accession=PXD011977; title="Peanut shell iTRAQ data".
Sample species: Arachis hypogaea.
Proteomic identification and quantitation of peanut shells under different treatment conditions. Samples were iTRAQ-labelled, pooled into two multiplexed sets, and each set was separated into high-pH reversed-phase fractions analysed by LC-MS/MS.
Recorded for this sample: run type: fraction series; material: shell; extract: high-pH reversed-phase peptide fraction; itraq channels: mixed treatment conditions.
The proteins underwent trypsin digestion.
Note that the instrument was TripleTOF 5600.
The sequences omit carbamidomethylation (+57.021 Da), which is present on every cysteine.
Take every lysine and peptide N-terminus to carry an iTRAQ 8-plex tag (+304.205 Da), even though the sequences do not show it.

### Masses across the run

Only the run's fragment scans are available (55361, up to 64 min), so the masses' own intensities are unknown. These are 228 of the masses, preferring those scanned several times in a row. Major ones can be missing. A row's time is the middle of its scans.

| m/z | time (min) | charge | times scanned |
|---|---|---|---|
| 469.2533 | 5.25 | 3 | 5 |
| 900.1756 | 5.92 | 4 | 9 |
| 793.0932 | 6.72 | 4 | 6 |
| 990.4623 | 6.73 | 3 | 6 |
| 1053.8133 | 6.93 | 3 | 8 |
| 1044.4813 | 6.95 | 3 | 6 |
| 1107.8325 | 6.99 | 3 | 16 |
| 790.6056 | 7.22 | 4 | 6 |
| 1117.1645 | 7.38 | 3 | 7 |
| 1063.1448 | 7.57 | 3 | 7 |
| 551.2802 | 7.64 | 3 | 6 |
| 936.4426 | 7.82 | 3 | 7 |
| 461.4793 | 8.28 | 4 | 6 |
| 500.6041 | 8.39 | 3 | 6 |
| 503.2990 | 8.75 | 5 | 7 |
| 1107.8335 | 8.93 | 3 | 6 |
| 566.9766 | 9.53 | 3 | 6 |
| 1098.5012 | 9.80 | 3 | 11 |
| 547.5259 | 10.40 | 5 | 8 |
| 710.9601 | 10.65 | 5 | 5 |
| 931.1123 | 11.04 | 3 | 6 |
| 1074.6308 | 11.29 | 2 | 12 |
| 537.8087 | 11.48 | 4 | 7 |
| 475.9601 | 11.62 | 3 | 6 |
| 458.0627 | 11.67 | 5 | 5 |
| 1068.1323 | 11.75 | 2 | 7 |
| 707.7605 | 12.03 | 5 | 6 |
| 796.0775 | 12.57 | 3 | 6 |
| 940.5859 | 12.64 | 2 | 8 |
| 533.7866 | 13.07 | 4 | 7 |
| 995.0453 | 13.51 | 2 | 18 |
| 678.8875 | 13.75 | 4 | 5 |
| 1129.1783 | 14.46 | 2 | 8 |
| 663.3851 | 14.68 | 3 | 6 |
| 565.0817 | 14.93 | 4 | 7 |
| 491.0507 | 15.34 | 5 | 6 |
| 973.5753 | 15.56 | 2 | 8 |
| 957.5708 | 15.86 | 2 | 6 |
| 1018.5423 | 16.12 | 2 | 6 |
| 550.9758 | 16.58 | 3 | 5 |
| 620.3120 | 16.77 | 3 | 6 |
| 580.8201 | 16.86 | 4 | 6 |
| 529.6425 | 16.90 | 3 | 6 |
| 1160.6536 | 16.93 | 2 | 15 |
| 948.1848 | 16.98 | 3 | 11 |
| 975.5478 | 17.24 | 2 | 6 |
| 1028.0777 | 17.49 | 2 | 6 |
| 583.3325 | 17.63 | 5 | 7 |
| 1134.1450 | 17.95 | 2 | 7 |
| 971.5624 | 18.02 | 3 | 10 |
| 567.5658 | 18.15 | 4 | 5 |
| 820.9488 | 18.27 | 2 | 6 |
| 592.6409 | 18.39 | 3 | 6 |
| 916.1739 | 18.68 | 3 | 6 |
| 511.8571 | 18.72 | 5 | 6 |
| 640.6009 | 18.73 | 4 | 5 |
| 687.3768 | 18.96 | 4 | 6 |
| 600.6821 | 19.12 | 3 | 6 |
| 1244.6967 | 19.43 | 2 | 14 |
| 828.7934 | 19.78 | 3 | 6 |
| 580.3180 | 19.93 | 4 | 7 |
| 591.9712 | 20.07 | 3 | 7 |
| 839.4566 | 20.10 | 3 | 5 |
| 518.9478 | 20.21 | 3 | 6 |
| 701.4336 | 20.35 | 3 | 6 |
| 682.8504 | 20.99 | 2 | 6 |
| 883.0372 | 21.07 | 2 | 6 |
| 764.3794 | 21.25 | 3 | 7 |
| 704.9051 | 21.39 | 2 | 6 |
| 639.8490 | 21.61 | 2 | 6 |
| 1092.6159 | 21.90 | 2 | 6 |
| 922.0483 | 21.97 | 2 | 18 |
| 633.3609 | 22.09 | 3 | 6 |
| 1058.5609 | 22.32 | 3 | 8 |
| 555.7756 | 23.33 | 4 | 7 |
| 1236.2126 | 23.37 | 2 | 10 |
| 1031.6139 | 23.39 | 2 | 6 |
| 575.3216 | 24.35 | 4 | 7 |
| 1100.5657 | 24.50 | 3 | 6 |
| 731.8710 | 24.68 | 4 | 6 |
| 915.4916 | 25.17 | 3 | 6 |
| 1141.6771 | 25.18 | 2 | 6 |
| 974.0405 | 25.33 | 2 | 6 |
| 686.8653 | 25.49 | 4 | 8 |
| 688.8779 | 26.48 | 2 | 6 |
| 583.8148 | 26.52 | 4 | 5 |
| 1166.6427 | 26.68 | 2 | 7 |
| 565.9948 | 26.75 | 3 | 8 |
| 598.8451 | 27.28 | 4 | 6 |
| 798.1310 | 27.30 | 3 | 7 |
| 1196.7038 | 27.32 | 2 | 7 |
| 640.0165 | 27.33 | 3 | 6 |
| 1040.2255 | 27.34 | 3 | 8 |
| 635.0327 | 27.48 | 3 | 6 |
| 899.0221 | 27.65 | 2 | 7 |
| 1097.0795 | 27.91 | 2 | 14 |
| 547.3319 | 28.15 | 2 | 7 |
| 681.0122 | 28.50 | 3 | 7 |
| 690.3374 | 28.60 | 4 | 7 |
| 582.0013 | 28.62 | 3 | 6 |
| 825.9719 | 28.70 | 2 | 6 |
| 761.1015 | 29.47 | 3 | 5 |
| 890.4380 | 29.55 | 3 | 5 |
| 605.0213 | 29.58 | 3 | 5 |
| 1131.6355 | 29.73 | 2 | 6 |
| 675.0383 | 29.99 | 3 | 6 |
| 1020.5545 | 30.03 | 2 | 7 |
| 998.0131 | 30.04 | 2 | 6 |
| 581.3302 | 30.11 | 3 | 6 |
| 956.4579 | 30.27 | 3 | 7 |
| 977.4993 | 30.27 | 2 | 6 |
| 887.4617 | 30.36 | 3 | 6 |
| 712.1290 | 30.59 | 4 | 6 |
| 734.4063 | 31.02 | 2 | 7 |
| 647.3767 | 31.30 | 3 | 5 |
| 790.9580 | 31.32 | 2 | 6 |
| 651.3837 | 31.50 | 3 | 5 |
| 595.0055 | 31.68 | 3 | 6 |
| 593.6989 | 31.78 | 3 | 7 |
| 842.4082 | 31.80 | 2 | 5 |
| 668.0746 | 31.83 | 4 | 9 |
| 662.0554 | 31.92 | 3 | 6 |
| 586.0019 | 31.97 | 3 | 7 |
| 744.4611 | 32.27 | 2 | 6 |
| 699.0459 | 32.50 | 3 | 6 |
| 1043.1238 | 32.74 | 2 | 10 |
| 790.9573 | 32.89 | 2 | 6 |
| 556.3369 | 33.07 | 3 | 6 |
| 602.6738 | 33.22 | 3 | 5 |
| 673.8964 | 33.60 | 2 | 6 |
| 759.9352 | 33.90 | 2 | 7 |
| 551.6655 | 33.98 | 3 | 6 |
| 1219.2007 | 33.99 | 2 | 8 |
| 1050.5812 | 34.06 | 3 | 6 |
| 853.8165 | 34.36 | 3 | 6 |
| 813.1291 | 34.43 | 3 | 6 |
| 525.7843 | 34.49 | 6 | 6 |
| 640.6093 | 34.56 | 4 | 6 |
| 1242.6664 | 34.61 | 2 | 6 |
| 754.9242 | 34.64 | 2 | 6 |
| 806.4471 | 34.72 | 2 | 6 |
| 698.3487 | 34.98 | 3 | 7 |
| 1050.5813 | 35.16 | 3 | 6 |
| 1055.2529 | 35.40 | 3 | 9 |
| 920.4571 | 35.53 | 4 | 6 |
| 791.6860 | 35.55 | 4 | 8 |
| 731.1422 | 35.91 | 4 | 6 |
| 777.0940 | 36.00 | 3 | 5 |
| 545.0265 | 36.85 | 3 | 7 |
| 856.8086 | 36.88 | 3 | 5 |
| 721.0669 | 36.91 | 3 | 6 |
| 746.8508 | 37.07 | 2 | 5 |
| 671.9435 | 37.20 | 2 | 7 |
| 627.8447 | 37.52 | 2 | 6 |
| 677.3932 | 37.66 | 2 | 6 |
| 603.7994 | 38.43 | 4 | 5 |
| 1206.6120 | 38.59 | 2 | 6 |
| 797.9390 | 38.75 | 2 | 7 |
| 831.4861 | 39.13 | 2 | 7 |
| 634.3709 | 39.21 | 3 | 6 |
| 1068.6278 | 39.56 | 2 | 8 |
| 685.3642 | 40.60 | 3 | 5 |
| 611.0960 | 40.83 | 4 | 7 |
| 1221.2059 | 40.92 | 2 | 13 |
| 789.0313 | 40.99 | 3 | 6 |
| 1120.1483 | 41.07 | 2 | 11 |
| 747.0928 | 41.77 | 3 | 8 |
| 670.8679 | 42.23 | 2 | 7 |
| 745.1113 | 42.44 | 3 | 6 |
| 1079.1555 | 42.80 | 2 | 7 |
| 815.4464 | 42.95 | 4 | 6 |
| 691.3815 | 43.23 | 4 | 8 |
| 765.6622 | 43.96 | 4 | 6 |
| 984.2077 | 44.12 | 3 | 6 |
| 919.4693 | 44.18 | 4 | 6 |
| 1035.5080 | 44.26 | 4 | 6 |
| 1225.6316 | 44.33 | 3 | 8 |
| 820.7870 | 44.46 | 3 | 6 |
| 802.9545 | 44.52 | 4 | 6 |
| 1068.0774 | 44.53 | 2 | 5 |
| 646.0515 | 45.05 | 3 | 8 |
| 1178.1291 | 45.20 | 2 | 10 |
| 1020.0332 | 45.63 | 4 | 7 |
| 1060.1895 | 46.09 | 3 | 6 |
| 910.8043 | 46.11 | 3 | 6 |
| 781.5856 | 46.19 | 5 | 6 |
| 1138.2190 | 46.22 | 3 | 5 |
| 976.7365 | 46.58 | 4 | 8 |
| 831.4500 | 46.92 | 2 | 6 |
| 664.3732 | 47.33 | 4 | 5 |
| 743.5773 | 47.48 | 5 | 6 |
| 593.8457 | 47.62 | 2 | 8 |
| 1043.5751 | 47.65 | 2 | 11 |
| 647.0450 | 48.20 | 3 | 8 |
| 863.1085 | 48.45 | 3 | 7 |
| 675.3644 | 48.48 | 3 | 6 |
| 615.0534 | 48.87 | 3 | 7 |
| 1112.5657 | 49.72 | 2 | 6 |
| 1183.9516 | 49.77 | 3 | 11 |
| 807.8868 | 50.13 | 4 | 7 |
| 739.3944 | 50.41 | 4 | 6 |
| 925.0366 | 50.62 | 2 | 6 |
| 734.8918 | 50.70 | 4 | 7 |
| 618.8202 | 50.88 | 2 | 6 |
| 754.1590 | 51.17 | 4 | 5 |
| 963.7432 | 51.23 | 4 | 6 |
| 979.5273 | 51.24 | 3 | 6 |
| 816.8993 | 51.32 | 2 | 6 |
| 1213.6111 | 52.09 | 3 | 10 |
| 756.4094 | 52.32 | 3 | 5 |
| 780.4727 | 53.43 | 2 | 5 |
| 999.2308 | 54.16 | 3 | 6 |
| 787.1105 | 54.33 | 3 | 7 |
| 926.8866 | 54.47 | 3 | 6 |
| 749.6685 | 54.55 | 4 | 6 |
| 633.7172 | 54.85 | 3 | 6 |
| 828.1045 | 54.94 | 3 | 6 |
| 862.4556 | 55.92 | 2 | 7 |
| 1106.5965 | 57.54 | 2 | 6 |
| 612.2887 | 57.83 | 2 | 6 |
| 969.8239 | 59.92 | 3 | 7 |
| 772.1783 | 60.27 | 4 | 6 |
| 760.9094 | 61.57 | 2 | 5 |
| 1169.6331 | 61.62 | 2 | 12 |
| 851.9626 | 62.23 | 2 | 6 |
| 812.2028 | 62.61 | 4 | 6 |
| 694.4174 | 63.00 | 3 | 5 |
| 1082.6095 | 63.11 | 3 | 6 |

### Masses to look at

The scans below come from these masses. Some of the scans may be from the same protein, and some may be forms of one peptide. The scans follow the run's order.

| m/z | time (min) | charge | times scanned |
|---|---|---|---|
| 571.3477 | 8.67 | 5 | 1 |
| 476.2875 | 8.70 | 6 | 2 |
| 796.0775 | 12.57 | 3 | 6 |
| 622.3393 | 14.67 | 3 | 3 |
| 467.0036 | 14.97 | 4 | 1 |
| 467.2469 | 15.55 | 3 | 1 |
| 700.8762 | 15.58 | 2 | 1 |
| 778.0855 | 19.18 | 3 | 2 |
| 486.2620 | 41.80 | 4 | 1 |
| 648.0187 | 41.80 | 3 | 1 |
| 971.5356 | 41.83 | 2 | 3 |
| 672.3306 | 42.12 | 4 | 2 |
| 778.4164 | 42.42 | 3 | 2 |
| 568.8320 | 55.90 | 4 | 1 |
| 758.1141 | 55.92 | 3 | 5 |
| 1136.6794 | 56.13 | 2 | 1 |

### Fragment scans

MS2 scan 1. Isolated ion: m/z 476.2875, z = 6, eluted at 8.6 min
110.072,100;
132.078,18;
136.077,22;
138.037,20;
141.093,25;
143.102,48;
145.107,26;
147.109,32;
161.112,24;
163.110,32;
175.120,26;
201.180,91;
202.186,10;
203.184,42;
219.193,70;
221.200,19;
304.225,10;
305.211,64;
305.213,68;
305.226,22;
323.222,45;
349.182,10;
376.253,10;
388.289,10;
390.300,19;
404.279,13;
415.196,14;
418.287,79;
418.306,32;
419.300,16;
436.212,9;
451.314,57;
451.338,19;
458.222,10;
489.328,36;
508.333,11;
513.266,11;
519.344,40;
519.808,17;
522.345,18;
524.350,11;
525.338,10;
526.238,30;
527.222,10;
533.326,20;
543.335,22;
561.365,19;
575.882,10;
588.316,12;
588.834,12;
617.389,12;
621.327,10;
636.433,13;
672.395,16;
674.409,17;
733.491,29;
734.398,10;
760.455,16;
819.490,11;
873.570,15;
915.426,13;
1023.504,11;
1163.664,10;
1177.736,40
Interpreted peaks:
451.314 y1 +K
519.344 y4(2+) +PGK
575.882 y5(2+) +L
418.287 b1 +I
489.328 b2 +A
617.389 b3 +Q
674.409 b4 +G
1177.736 b6 +AK
390.300 a1
305.211 tag ion
Best hit: IAQGAKPGEGGQLPGKK (probable)

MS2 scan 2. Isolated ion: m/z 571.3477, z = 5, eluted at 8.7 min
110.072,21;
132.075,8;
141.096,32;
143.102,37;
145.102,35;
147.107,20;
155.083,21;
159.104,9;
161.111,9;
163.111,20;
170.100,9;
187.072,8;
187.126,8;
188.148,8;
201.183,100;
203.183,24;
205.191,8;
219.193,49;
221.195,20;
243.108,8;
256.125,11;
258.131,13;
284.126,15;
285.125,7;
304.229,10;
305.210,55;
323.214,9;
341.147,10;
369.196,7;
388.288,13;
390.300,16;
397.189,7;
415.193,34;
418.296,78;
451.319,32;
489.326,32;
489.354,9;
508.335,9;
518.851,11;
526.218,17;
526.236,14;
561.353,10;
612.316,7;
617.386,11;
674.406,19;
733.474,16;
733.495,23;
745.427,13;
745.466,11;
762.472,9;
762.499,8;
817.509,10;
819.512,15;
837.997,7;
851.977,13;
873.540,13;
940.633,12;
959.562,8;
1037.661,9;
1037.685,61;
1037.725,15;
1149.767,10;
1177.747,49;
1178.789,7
Same neutral mass as scan 1, at another charge and at about the same time. The peaks in common include that scan's b1, b2, b3, b4, b6 and y1.
Interpreted peaks:
451.319 y1 +K
940.633 y3 +GK
1037.685 y4 +P
418.296 b1 +I
489.326 b2 +A
617.386 b3 +Q
674.406 b4 +G
745.466 b5 +A
1177.747 b6 +K
851.977 b12(2+)
390.300 a1
243.108 internal-GGQ
526.218 internal-PGEGGQ
305.210 tag ion
Best hit: IAQGAKPGEGGQLPGKK (secure)

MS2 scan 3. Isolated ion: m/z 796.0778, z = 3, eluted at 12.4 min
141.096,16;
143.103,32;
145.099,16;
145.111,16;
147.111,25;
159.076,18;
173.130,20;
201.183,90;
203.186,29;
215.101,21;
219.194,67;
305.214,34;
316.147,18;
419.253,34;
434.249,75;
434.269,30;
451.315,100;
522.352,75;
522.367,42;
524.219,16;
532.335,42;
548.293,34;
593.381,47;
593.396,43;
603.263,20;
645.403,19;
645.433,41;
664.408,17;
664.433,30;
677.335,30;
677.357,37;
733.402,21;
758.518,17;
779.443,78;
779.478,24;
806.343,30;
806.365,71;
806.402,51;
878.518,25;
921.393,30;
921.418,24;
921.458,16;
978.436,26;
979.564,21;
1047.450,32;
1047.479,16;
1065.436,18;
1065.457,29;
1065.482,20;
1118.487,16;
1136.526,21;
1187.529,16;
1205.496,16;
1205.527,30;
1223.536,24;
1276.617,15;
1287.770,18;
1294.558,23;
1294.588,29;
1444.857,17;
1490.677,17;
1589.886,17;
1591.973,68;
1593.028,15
Interpreted peaks: no assignments
Best hit: none found

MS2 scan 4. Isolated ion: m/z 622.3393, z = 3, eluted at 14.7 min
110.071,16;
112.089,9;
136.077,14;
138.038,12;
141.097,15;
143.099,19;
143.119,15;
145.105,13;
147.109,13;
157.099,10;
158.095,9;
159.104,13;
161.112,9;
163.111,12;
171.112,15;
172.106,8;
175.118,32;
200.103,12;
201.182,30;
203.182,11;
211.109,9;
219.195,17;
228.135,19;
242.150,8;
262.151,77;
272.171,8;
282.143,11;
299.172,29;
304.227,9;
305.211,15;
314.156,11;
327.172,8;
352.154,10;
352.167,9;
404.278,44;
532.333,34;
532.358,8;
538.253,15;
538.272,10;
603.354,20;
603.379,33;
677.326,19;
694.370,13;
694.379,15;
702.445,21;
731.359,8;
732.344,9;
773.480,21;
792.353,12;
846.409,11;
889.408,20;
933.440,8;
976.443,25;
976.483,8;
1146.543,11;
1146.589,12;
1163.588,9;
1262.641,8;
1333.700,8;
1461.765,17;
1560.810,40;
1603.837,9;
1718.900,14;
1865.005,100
Interpreted peaks:
175.118 y1 +R
262.151 y2 +S
538.253 y4 +FE
694.370 y5 +R
1163.588 y10
1262.641 y11 +V
1333.700 y12 +A
1461.765 y13 +Q
404.278 b1 +V
532.333 b2 +Q
603.379 b3 +A
702.445 b4 +V
773.480 b5 +A
158.095 y1-NH3
677.326 y5-NH3
792.353 y6-NH3
889.408 y7-NH3
976.443 y8-NH3
1146.543 y10-NH3
1865.005 prec
242.150 internal-AVA
299.172 internal-QAV
305.211 tag ion
Best hit: VQAVAVSPDRFESR (secure)

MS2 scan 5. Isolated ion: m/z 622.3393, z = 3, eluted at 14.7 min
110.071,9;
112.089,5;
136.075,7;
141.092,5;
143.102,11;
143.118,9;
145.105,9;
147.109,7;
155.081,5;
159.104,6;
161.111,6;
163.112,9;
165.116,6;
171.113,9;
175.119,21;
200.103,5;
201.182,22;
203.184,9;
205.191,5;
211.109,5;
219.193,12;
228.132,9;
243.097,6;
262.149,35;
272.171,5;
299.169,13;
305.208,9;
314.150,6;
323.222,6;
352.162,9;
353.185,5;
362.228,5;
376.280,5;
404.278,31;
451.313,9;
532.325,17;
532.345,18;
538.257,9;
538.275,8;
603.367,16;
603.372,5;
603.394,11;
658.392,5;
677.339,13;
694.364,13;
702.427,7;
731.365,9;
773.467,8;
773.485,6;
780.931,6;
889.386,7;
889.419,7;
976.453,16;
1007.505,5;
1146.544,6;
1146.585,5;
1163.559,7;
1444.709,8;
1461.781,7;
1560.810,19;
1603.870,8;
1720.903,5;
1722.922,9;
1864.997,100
Same precursor as scan 4 and at about the same time. The peaks in common include that scan's b1, b2, b3, b5, y1, y2, y4 and y5.
Interpreted peaks:
175.119 y1 +R
262.149 y2 +S
538.257 y4 +FE
694.364 y5 +R
1163.559 y10
731.365 y13(2+) +QAV
404.278 b1 +V
532.345 b2 +Q
603.372 b3 +A
702.427 b4 +V
773.485 b5 +A
1603.870 b12
677.339 y5-NH3
889.419 y7-NH3
976.453 y8-NH3
1146.544 y10-NH3
1444.709 y13-NH3
376.280 a1
1864.997 prec
299.169 internal-QAV
Best hit: VQAVAVSPDRFESR (secure)

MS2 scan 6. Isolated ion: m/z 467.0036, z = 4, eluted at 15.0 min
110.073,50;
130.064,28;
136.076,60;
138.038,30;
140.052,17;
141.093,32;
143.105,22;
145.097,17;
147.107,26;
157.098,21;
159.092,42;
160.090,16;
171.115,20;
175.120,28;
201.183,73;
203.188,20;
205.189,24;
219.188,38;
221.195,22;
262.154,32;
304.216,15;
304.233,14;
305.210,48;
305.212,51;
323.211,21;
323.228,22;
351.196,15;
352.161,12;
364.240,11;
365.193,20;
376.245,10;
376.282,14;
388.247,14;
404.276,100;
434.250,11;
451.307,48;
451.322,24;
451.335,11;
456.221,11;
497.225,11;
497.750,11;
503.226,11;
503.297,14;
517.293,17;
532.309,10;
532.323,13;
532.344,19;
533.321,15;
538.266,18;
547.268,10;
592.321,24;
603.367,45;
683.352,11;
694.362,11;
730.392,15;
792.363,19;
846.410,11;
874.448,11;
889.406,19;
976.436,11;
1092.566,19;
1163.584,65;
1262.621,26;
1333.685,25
The same neutral mass as scan 4, at another charge and at about the same time. Shared peaks include that scan's b2, b3, y1, y2, y4, y5, y10 and y12.
Interpreted peaks:
175.120 y1 +R
262.154 y2 +S
538.266 y4 +FE
694.362 y5 +R
1163.584 y10
1333.685 y12 +AV
404.276 b1 +V
532.344 b2 +Q
603.367 b3 +A
792.363 y6-NH3
889.406 y7-NH3
976.436 y8-NH3
376.282 a1
456.221 internal-SPDR
305.212 tag ion
Best hit: VQAVAVSPDRFESR (secure)

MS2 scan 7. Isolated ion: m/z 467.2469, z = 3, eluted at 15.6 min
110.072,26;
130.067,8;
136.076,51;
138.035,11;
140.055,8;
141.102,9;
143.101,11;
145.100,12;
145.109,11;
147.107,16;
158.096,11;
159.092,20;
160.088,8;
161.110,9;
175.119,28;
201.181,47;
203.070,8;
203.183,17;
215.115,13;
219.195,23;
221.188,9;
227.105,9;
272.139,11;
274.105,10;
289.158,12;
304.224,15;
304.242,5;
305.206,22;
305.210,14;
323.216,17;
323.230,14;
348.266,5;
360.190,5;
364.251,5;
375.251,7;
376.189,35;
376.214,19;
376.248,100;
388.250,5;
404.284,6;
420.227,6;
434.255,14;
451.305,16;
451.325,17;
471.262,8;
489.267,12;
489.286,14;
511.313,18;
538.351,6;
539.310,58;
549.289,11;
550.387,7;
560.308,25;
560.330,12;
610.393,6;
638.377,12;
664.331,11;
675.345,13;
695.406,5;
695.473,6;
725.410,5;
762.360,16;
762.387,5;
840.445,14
Interpreted peaks:
175.119 y1 +R
289.158 y3 +GG
376.189 y4 +S
489.286 y5 +L
560.308 y6 +A
675.345 y7 +D
762.387 y8 +S
376.248 b1 +A
539.310 b2 +Y
638.377 b3 +V
725.410 b4 +S
840.445 b5 +D
215.115 y2-NH3
272.139 y3-NH3
471.262 y5-H2O
511.313 a2
610.393 a3
136.076 Imm-Y
305.210 tag ion
Best hit: AYVSDALSGGR (secure)

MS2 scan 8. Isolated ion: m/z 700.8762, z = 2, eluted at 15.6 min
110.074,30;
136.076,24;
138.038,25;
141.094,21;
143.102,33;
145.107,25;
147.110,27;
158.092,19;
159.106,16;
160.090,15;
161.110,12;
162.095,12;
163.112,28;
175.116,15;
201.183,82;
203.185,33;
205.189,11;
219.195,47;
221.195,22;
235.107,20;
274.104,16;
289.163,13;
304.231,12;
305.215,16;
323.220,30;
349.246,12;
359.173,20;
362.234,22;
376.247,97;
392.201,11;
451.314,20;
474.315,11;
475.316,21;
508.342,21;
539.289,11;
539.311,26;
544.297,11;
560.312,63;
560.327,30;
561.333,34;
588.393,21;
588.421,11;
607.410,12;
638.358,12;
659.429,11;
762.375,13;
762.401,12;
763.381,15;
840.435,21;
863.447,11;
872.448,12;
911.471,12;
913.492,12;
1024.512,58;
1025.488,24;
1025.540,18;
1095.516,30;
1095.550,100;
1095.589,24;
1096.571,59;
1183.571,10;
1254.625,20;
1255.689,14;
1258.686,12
Interpreted peaks:
175.116 y1 +R
289.163 y3 +GG
560.312 y6 +ALS
762.375 y8 +SD
1024.512 y10 +YV
376.247 b1 +A
539.311 b2 +Y
840.435 b5 +VSD
911.471 b6 +A
158.092 y1-NH3
274.104 internal-SDA
136.076 Imm-Y
763.381 y8+i
Best hit: AYVSDALSGGR at M+1 (secure)

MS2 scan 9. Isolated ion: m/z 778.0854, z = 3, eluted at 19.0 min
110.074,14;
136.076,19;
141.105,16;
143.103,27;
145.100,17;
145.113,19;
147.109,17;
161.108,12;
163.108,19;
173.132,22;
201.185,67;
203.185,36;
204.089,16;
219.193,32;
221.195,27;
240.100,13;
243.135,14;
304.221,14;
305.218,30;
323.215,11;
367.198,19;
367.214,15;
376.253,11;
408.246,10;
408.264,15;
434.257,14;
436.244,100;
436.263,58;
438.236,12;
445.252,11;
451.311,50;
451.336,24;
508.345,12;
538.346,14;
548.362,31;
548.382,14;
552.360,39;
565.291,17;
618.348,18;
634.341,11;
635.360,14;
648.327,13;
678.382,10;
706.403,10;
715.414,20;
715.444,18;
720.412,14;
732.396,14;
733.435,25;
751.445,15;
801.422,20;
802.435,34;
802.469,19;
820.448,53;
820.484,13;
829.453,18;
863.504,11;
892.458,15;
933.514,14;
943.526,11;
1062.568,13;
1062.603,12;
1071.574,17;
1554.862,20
Interpreted peaks:
451.311 y1 +K
552.360 y2 +T
829.453 y4 +NY
943.526 y5 +N
1071.574 y6 +Q
436.244 b1 +M
634.341 b3 +PT
733.435 b4 +V
820.448 b5 +S
933.514 b6 +I
1062.568 b7 +E
715.414 b4-H2O
802.435 b5-H2O
408.264 a1
136.076 Imm-Y
Best hit: MPTVSIEQAQNNYTK (secure)

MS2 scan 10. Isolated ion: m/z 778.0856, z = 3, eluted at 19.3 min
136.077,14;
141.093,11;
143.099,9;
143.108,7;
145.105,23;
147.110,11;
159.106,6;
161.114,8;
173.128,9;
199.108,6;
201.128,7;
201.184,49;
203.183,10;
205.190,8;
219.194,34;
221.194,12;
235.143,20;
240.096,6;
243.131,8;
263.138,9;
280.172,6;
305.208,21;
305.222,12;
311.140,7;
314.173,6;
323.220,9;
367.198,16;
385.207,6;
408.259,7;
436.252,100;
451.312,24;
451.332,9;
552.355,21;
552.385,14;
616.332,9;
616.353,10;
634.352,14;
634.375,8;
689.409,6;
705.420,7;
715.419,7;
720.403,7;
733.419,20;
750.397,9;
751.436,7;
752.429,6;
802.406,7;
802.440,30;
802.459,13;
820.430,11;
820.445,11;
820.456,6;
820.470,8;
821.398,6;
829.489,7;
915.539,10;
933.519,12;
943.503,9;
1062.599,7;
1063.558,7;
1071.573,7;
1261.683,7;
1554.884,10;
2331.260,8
The same precursor as scan 9 and at about the same time. Shared peaks include scan 9's b1, b3, b4, b5, y1, y2 and y6.
Interpreted peaks:
451.312 y1 +K
552.355 y2 +T
715.419 y3 +Y
829.489 y4 +N
943.503 y5 +N
1071.573 y6 +Q
436.252 b1 +M
634.352 b3 +PT
733.419 b4 +V
820.456 b5 +S
1062.599 b7 +IE
1261.683 b9 +QA
616.353 b3-H2O
802.440 b5-H2O
915.539 b6-H2O
408.259 a1
385.207 internal-PTVS
136.077 Imm-Y
Best hit: MPTVSIEQAQNNYTK (secure)

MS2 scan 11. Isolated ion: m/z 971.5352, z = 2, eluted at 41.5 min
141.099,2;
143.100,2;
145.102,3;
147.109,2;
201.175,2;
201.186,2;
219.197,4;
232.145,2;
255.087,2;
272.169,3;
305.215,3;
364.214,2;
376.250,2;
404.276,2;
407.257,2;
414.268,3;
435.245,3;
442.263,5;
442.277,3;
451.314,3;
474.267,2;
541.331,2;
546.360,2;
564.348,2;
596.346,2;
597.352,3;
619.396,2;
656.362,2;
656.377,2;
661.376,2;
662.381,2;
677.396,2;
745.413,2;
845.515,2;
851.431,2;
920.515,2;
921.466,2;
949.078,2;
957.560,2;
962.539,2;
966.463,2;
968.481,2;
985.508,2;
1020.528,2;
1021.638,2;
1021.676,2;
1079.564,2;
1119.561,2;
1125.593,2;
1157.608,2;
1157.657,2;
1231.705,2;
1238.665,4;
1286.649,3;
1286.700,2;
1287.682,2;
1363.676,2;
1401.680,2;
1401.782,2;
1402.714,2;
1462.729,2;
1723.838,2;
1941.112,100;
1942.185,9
Interpreted peaks:
232.145 y2 +GR
474.267 y4 +LE
745.413 y7 +SAL
957.560 y9 +LV
1157.657 y11 +AE
1286.700 y12 +E
442.277 b1 +H
541.331 b2 +V
656.362 b3 +D
985.508 b6 +EAE
364.214 y7-H2O(2+)
962.539 prec-H2O(2+)
305.215 tag ion
Best hit: HVDEAELVSALLEGR (probable)

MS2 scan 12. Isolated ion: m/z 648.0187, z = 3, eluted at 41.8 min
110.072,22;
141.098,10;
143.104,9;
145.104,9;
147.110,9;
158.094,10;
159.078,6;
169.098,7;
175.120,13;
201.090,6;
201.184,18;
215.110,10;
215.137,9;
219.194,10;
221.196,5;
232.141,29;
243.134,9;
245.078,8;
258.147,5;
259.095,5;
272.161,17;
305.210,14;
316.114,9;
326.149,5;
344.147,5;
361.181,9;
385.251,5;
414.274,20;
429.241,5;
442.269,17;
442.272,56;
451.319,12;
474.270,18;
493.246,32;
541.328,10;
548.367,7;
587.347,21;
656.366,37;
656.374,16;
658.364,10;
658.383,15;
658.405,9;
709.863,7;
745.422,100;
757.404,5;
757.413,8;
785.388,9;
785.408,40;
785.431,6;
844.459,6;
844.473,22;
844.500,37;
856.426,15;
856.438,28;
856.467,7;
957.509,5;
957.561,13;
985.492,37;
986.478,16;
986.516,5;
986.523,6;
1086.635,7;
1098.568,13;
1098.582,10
Same neutral mass as scan 11, at another charge and at about the same time. Shared peaks include scan 11's b1, b3, b6, y2, y4, y7 and y9.
Interpreted peaks:
175.120 y1 +R
232.141 y2 +G
361.181 y3 +E
474.270 y4 +L
587.347 y5 +L
658.383 y6 +A
745.422 y7 +S
844.500 y8 +V
957.561 y9 +L
1086.635 y10 +E
442.272 b1 +H
656.366 b3 +VD
785.408 b4 +E
856.438 b5 +A
985.492 b6 +E
493.246 b6(2+)
1098.568 b7 +L
158.094 y1-NH3
215.110 y2-NH3
414.274 a1
757.413 a4
159.078 internal-SA
215.137 internal-EL-CO
243.134 internal-EL
245.078 internal-DE
258.147 internal-VSA
272.161 internal-SAL
316.114 internal-DEA
344.147 internal-VDE
110.072 Imm-H
305.210 tag ion
Best hit: HVDEAELVSALLEGR (secure)

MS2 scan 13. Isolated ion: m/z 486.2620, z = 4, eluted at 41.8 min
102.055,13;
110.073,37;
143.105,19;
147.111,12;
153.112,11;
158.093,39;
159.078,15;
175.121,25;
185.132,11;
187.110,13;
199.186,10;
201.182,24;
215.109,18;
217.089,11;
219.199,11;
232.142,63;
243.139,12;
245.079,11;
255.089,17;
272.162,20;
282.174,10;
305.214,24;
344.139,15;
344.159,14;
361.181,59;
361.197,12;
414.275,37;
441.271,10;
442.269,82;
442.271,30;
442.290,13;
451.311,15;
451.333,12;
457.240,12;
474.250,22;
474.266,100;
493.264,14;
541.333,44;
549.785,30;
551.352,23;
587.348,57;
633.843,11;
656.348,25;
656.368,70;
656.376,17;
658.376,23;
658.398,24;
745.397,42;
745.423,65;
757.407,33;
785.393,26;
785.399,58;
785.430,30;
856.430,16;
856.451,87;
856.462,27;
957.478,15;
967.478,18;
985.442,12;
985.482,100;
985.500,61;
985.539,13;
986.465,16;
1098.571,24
Same neutral mass as scan 12, at another charge and at about the same time. Shared peaks include scan 12's b7, y1, y2, y3, y4, y5, y6 and y7.
Interpreted peaks:
175.121 y1 +R
232.142 y2 +G
361.181 y3 +E
474.266 y4 +L
587.348 y5 +L
658.398 y6 +A
745.423 y7 +S
442.271 b1 +H
541.333 b2 +V
656.368 b3 +D
785.399 b4 +E
856.451 b5 +A
985.482 b6 +E
1098.571 b7 +L
549.785 b7(2+)
158.093 y1-NH3
344.159 y3-NH3
457.240 y4-NH3
967.478 b6-H2O
633.843 b9-H2O(2+)
414.275 a1
159.078 internal-SA
272.162 internal-SAL
102.055 Imm-E
110.073 Imm-H
305.214 tag ion
Best hit: HVDEAELVSALLEGR (secure)

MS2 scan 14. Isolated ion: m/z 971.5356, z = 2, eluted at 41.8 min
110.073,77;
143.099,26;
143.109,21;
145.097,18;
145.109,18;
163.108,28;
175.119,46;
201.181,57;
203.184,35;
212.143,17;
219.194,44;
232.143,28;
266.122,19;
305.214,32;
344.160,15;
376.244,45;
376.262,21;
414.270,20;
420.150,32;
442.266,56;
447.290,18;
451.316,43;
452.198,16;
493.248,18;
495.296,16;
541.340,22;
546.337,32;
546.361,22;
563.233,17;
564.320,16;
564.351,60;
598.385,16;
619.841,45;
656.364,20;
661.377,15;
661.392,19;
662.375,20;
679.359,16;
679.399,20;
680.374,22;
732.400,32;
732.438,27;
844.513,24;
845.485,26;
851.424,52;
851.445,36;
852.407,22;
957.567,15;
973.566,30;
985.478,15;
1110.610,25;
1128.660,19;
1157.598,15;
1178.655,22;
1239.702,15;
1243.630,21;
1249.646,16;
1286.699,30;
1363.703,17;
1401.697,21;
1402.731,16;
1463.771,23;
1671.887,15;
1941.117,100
Same precursor as scan 11 and at about the same time. Recurring here: that scan's b1, b2, b3, y2, y9 and y12.
Interpreted peaks:
175.119 y1 +R
232.143 y2 +G
957.567 y9
1286.699 y12 +EAE
1401.697 y13 +D
442.266 b1 +H
541.340 b2 +V
656.364 b3 +D
985.478 b6 +EAE
344.160 y3-NH3
414.270 a1
110.073 Imm-H
305.214 tag ion
Best hit: HVDEAELVSALLEGR (probable)

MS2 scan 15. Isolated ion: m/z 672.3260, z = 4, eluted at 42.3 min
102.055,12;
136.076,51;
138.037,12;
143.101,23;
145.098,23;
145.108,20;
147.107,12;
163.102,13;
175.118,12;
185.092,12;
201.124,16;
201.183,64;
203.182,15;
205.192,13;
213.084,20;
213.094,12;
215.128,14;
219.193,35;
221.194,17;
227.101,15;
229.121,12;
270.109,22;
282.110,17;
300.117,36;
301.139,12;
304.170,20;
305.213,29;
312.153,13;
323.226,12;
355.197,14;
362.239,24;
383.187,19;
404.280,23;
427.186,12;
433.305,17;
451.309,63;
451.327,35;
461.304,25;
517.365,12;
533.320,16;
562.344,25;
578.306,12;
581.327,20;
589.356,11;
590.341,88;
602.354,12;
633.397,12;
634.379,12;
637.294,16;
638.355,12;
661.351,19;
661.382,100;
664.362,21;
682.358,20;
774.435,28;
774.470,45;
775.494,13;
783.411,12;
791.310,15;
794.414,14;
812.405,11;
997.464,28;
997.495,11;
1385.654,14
Interpreted peaks: no assignments
Best hit: no reliable match

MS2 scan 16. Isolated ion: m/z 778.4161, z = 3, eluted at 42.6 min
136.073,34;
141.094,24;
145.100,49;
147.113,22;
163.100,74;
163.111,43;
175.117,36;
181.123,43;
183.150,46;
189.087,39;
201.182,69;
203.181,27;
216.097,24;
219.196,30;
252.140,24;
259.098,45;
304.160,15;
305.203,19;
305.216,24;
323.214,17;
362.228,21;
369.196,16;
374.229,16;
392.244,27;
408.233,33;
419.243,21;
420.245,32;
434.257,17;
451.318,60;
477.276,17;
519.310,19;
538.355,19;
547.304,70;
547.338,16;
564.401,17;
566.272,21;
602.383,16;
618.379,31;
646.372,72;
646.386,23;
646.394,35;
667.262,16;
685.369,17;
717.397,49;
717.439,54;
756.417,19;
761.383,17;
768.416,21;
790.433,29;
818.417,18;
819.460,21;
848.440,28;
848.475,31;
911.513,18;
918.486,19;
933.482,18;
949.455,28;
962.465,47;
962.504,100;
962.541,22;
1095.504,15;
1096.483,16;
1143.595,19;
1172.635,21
Interpreted peaks:
451.318 y1 +K
911.513 y5
392.244 b1 +S
818.417 b5
949.455 b6 +M
1096.483 b7 +M(ox)
136.073 Imm-Y
Best hit: SPEEAMM(ox)ILVPEAYK at M+1 (uncertain)

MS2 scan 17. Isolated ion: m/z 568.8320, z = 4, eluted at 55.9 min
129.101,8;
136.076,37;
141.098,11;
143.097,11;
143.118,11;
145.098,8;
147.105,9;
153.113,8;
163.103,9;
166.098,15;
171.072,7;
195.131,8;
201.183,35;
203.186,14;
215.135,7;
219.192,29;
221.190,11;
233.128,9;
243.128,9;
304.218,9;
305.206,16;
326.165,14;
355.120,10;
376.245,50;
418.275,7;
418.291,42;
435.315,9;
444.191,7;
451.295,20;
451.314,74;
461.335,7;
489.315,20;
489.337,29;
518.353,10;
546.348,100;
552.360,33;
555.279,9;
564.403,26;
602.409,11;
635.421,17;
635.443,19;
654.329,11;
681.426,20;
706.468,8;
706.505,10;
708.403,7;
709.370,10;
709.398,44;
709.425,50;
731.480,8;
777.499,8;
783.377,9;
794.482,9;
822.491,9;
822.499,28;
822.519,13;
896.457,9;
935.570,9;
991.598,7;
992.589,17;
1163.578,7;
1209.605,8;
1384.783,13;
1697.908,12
Interpreted peaks:
451.314 y1 +K
564.403 y2 +L
635.443 y3 +A
706.468 y4 +A
777.499 y5 +A
418.291 b1 +L
546.348 b2 +Q
709.425 b3 +Y
822.499 b4 +L
935.570 b5 +L
992.589 b6 +G
518.353 a2
681.426 a3
136.076 Imm-Y
Best hit: LQYLLGISDSTAAALK (secure)

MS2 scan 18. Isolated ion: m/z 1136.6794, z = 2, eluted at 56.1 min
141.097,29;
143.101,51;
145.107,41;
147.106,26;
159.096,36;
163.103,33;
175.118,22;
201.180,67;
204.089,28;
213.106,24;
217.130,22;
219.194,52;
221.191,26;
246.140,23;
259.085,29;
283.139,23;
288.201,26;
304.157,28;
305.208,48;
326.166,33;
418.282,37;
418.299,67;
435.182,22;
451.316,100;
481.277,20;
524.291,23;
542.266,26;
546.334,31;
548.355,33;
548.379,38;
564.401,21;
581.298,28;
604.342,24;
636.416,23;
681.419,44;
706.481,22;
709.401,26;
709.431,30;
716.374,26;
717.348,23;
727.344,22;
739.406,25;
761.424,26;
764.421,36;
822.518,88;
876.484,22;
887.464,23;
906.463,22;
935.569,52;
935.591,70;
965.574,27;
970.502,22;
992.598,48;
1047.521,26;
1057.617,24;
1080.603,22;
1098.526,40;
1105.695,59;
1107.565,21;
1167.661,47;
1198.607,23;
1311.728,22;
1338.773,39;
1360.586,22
The same neutral mass as scan 17, at another charge and at about the same time. The peaks in common include that scan's b1, b3, b4, b5, b6, y1, y2 and y4.
Interpreted peaks:
451.316 y1 +K
564.401 y2 +L
706.481 y4 +AA
965.574 y7 +STA
1080.603 y8 +D
1167.661 y9 +S
418.299 b1 +L
709.431 b3 +QY
822.518 b4 +L
935.591 b5 +L
992.598 b6 +G
1105.695 b7 +I
681.419 a3
Best hit: LQYLLGISDSTAAALK (secure)

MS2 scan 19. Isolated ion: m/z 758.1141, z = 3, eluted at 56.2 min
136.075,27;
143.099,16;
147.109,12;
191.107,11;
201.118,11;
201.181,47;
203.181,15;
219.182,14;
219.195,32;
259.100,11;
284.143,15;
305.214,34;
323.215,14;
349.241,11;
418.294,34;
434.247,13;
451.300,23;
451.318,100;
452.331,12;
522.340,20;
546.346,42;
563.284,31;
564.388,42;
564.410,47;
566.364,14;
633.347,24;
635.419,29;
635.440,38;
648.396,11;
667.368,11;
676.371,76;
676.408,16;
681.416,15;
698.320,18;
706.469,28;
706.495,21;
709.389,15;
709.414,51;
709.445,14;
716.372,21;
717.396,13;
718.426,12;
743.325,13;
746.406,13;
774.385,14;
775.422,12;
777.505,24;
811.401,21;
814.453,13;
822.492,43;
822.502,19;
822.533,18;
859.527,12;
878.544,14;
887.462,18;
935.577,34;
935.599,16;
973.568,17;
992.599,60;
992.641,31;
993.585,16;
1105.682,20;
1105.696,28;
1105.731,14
The same neutral mass as scan 17, at another charge and at about the same time. The peaks in common include that scan's b4, b5, b6, y1, y2, y3, y4 and y5.
Interpreted peaks:
451.318 y1 +K
564.410 y2 +L
635.440 y3 +A
706.469 y4 +A
777.505 y5 +A
878.544 y6 +T
418.294 b1 +L
546.346 b2 +Q
709.414 b3 +Y
822.502 b4 +L
935.577 b5 +L
992.599 b6 +G
1105.696 b7 +I
717.396 y12-NH3(2+)
681.416 a3
136.075 Imm-Y
Best hit: LQYLLGISDSTAAALK (secure)

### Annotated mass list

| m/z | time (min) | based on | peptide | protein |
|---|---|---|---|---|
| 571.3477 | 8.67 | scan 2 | IAQGAKPGEGGQLPGKK | glutamate synthase (ferredoxin) (A0A444YHX7) |
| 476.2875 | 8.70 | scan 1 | IAQGAKPGEGGQLPGKK | glutamate synthase (ferredoxin) (A0A444YHX7) |
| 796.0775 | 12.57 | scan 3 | unknown | - |
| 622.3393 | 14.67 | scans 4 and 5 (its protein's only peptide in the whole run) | VQAVAVSPDRFESR | Uncharacterized protein (A0A444XAI2) (rests on one peptide) |
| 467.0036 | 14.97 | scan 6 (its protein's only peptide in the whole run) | VQAVAVSPDRFESR | Uncharacterized protein (A0A444XAI2) (rests on one peptide) |
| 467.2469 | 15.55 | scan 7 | AYVSDALSGGR | Protein TIC110 (A0A445C7A4) |
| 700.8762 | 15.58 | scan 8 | AYVSDALSGGR at M+1 | Protein TIC110 (A0A445C7A4) |
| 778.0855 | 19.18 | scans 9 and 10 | MPTVSIEQAQNNYTK | glutamate synthase (ferredoxin) (A0A444YHX7) |
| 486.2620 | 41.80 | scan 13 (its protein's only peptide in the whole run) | HVDEAELVSALLEGR | glyoxylate reductase (NADP(+)) (A0A445CIE8) (rests on one peptide) |
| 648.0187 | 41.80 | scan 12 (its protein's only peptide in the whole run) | HVDEAELVSALLEGR | glyoxylate reductase (NADP(+)) (A0A445CIE8) (rests on one peptide) |
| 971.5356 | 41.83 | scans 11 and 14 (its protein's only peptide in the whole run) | HVDEAELVSALLEGR | glyoxylate reductase (NADP(+)) (A0A445CIE8) (rests on one peptide) |
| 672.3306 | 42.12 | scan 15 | unknown | - |
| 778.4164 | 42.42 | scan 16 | SPEEAMM(ox)ILVPEAYK at M+1 (uncertain) | glutamate synthase (ferredoxin) (A0A444YHX7), if the peptide is right |
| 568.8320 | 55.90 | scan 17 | LQYLLGISDSTAAALK | Protein TIC110 (A0A445C7A4) |
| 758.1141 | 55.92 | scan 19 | LQYLLGISDSTAAALK | Protein TIC110 (A0A445C7A4) |
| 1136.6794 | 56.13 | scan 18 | LQYLLGISDSTAAALK | Protein TIC110 (A0A445C7A4) |

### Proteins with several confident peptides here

- Scans 1, 2, 9 and 10: 2 peptides of glutamate synthase (ferredoxin) (Ahy_B06g080360, A0A444YHX7). These scans cover residues 838-852 and 1104-1120 of its 1661 residues. Scan 16 may belong here too.
- Scans 7, 8, 17, 18 and 19: 2 peptides of Protein TIC110 (Ahy_A07g032664, A0A445C7A4). These scans cover residues 478-488 and 1030-1045 of its 1063 residues.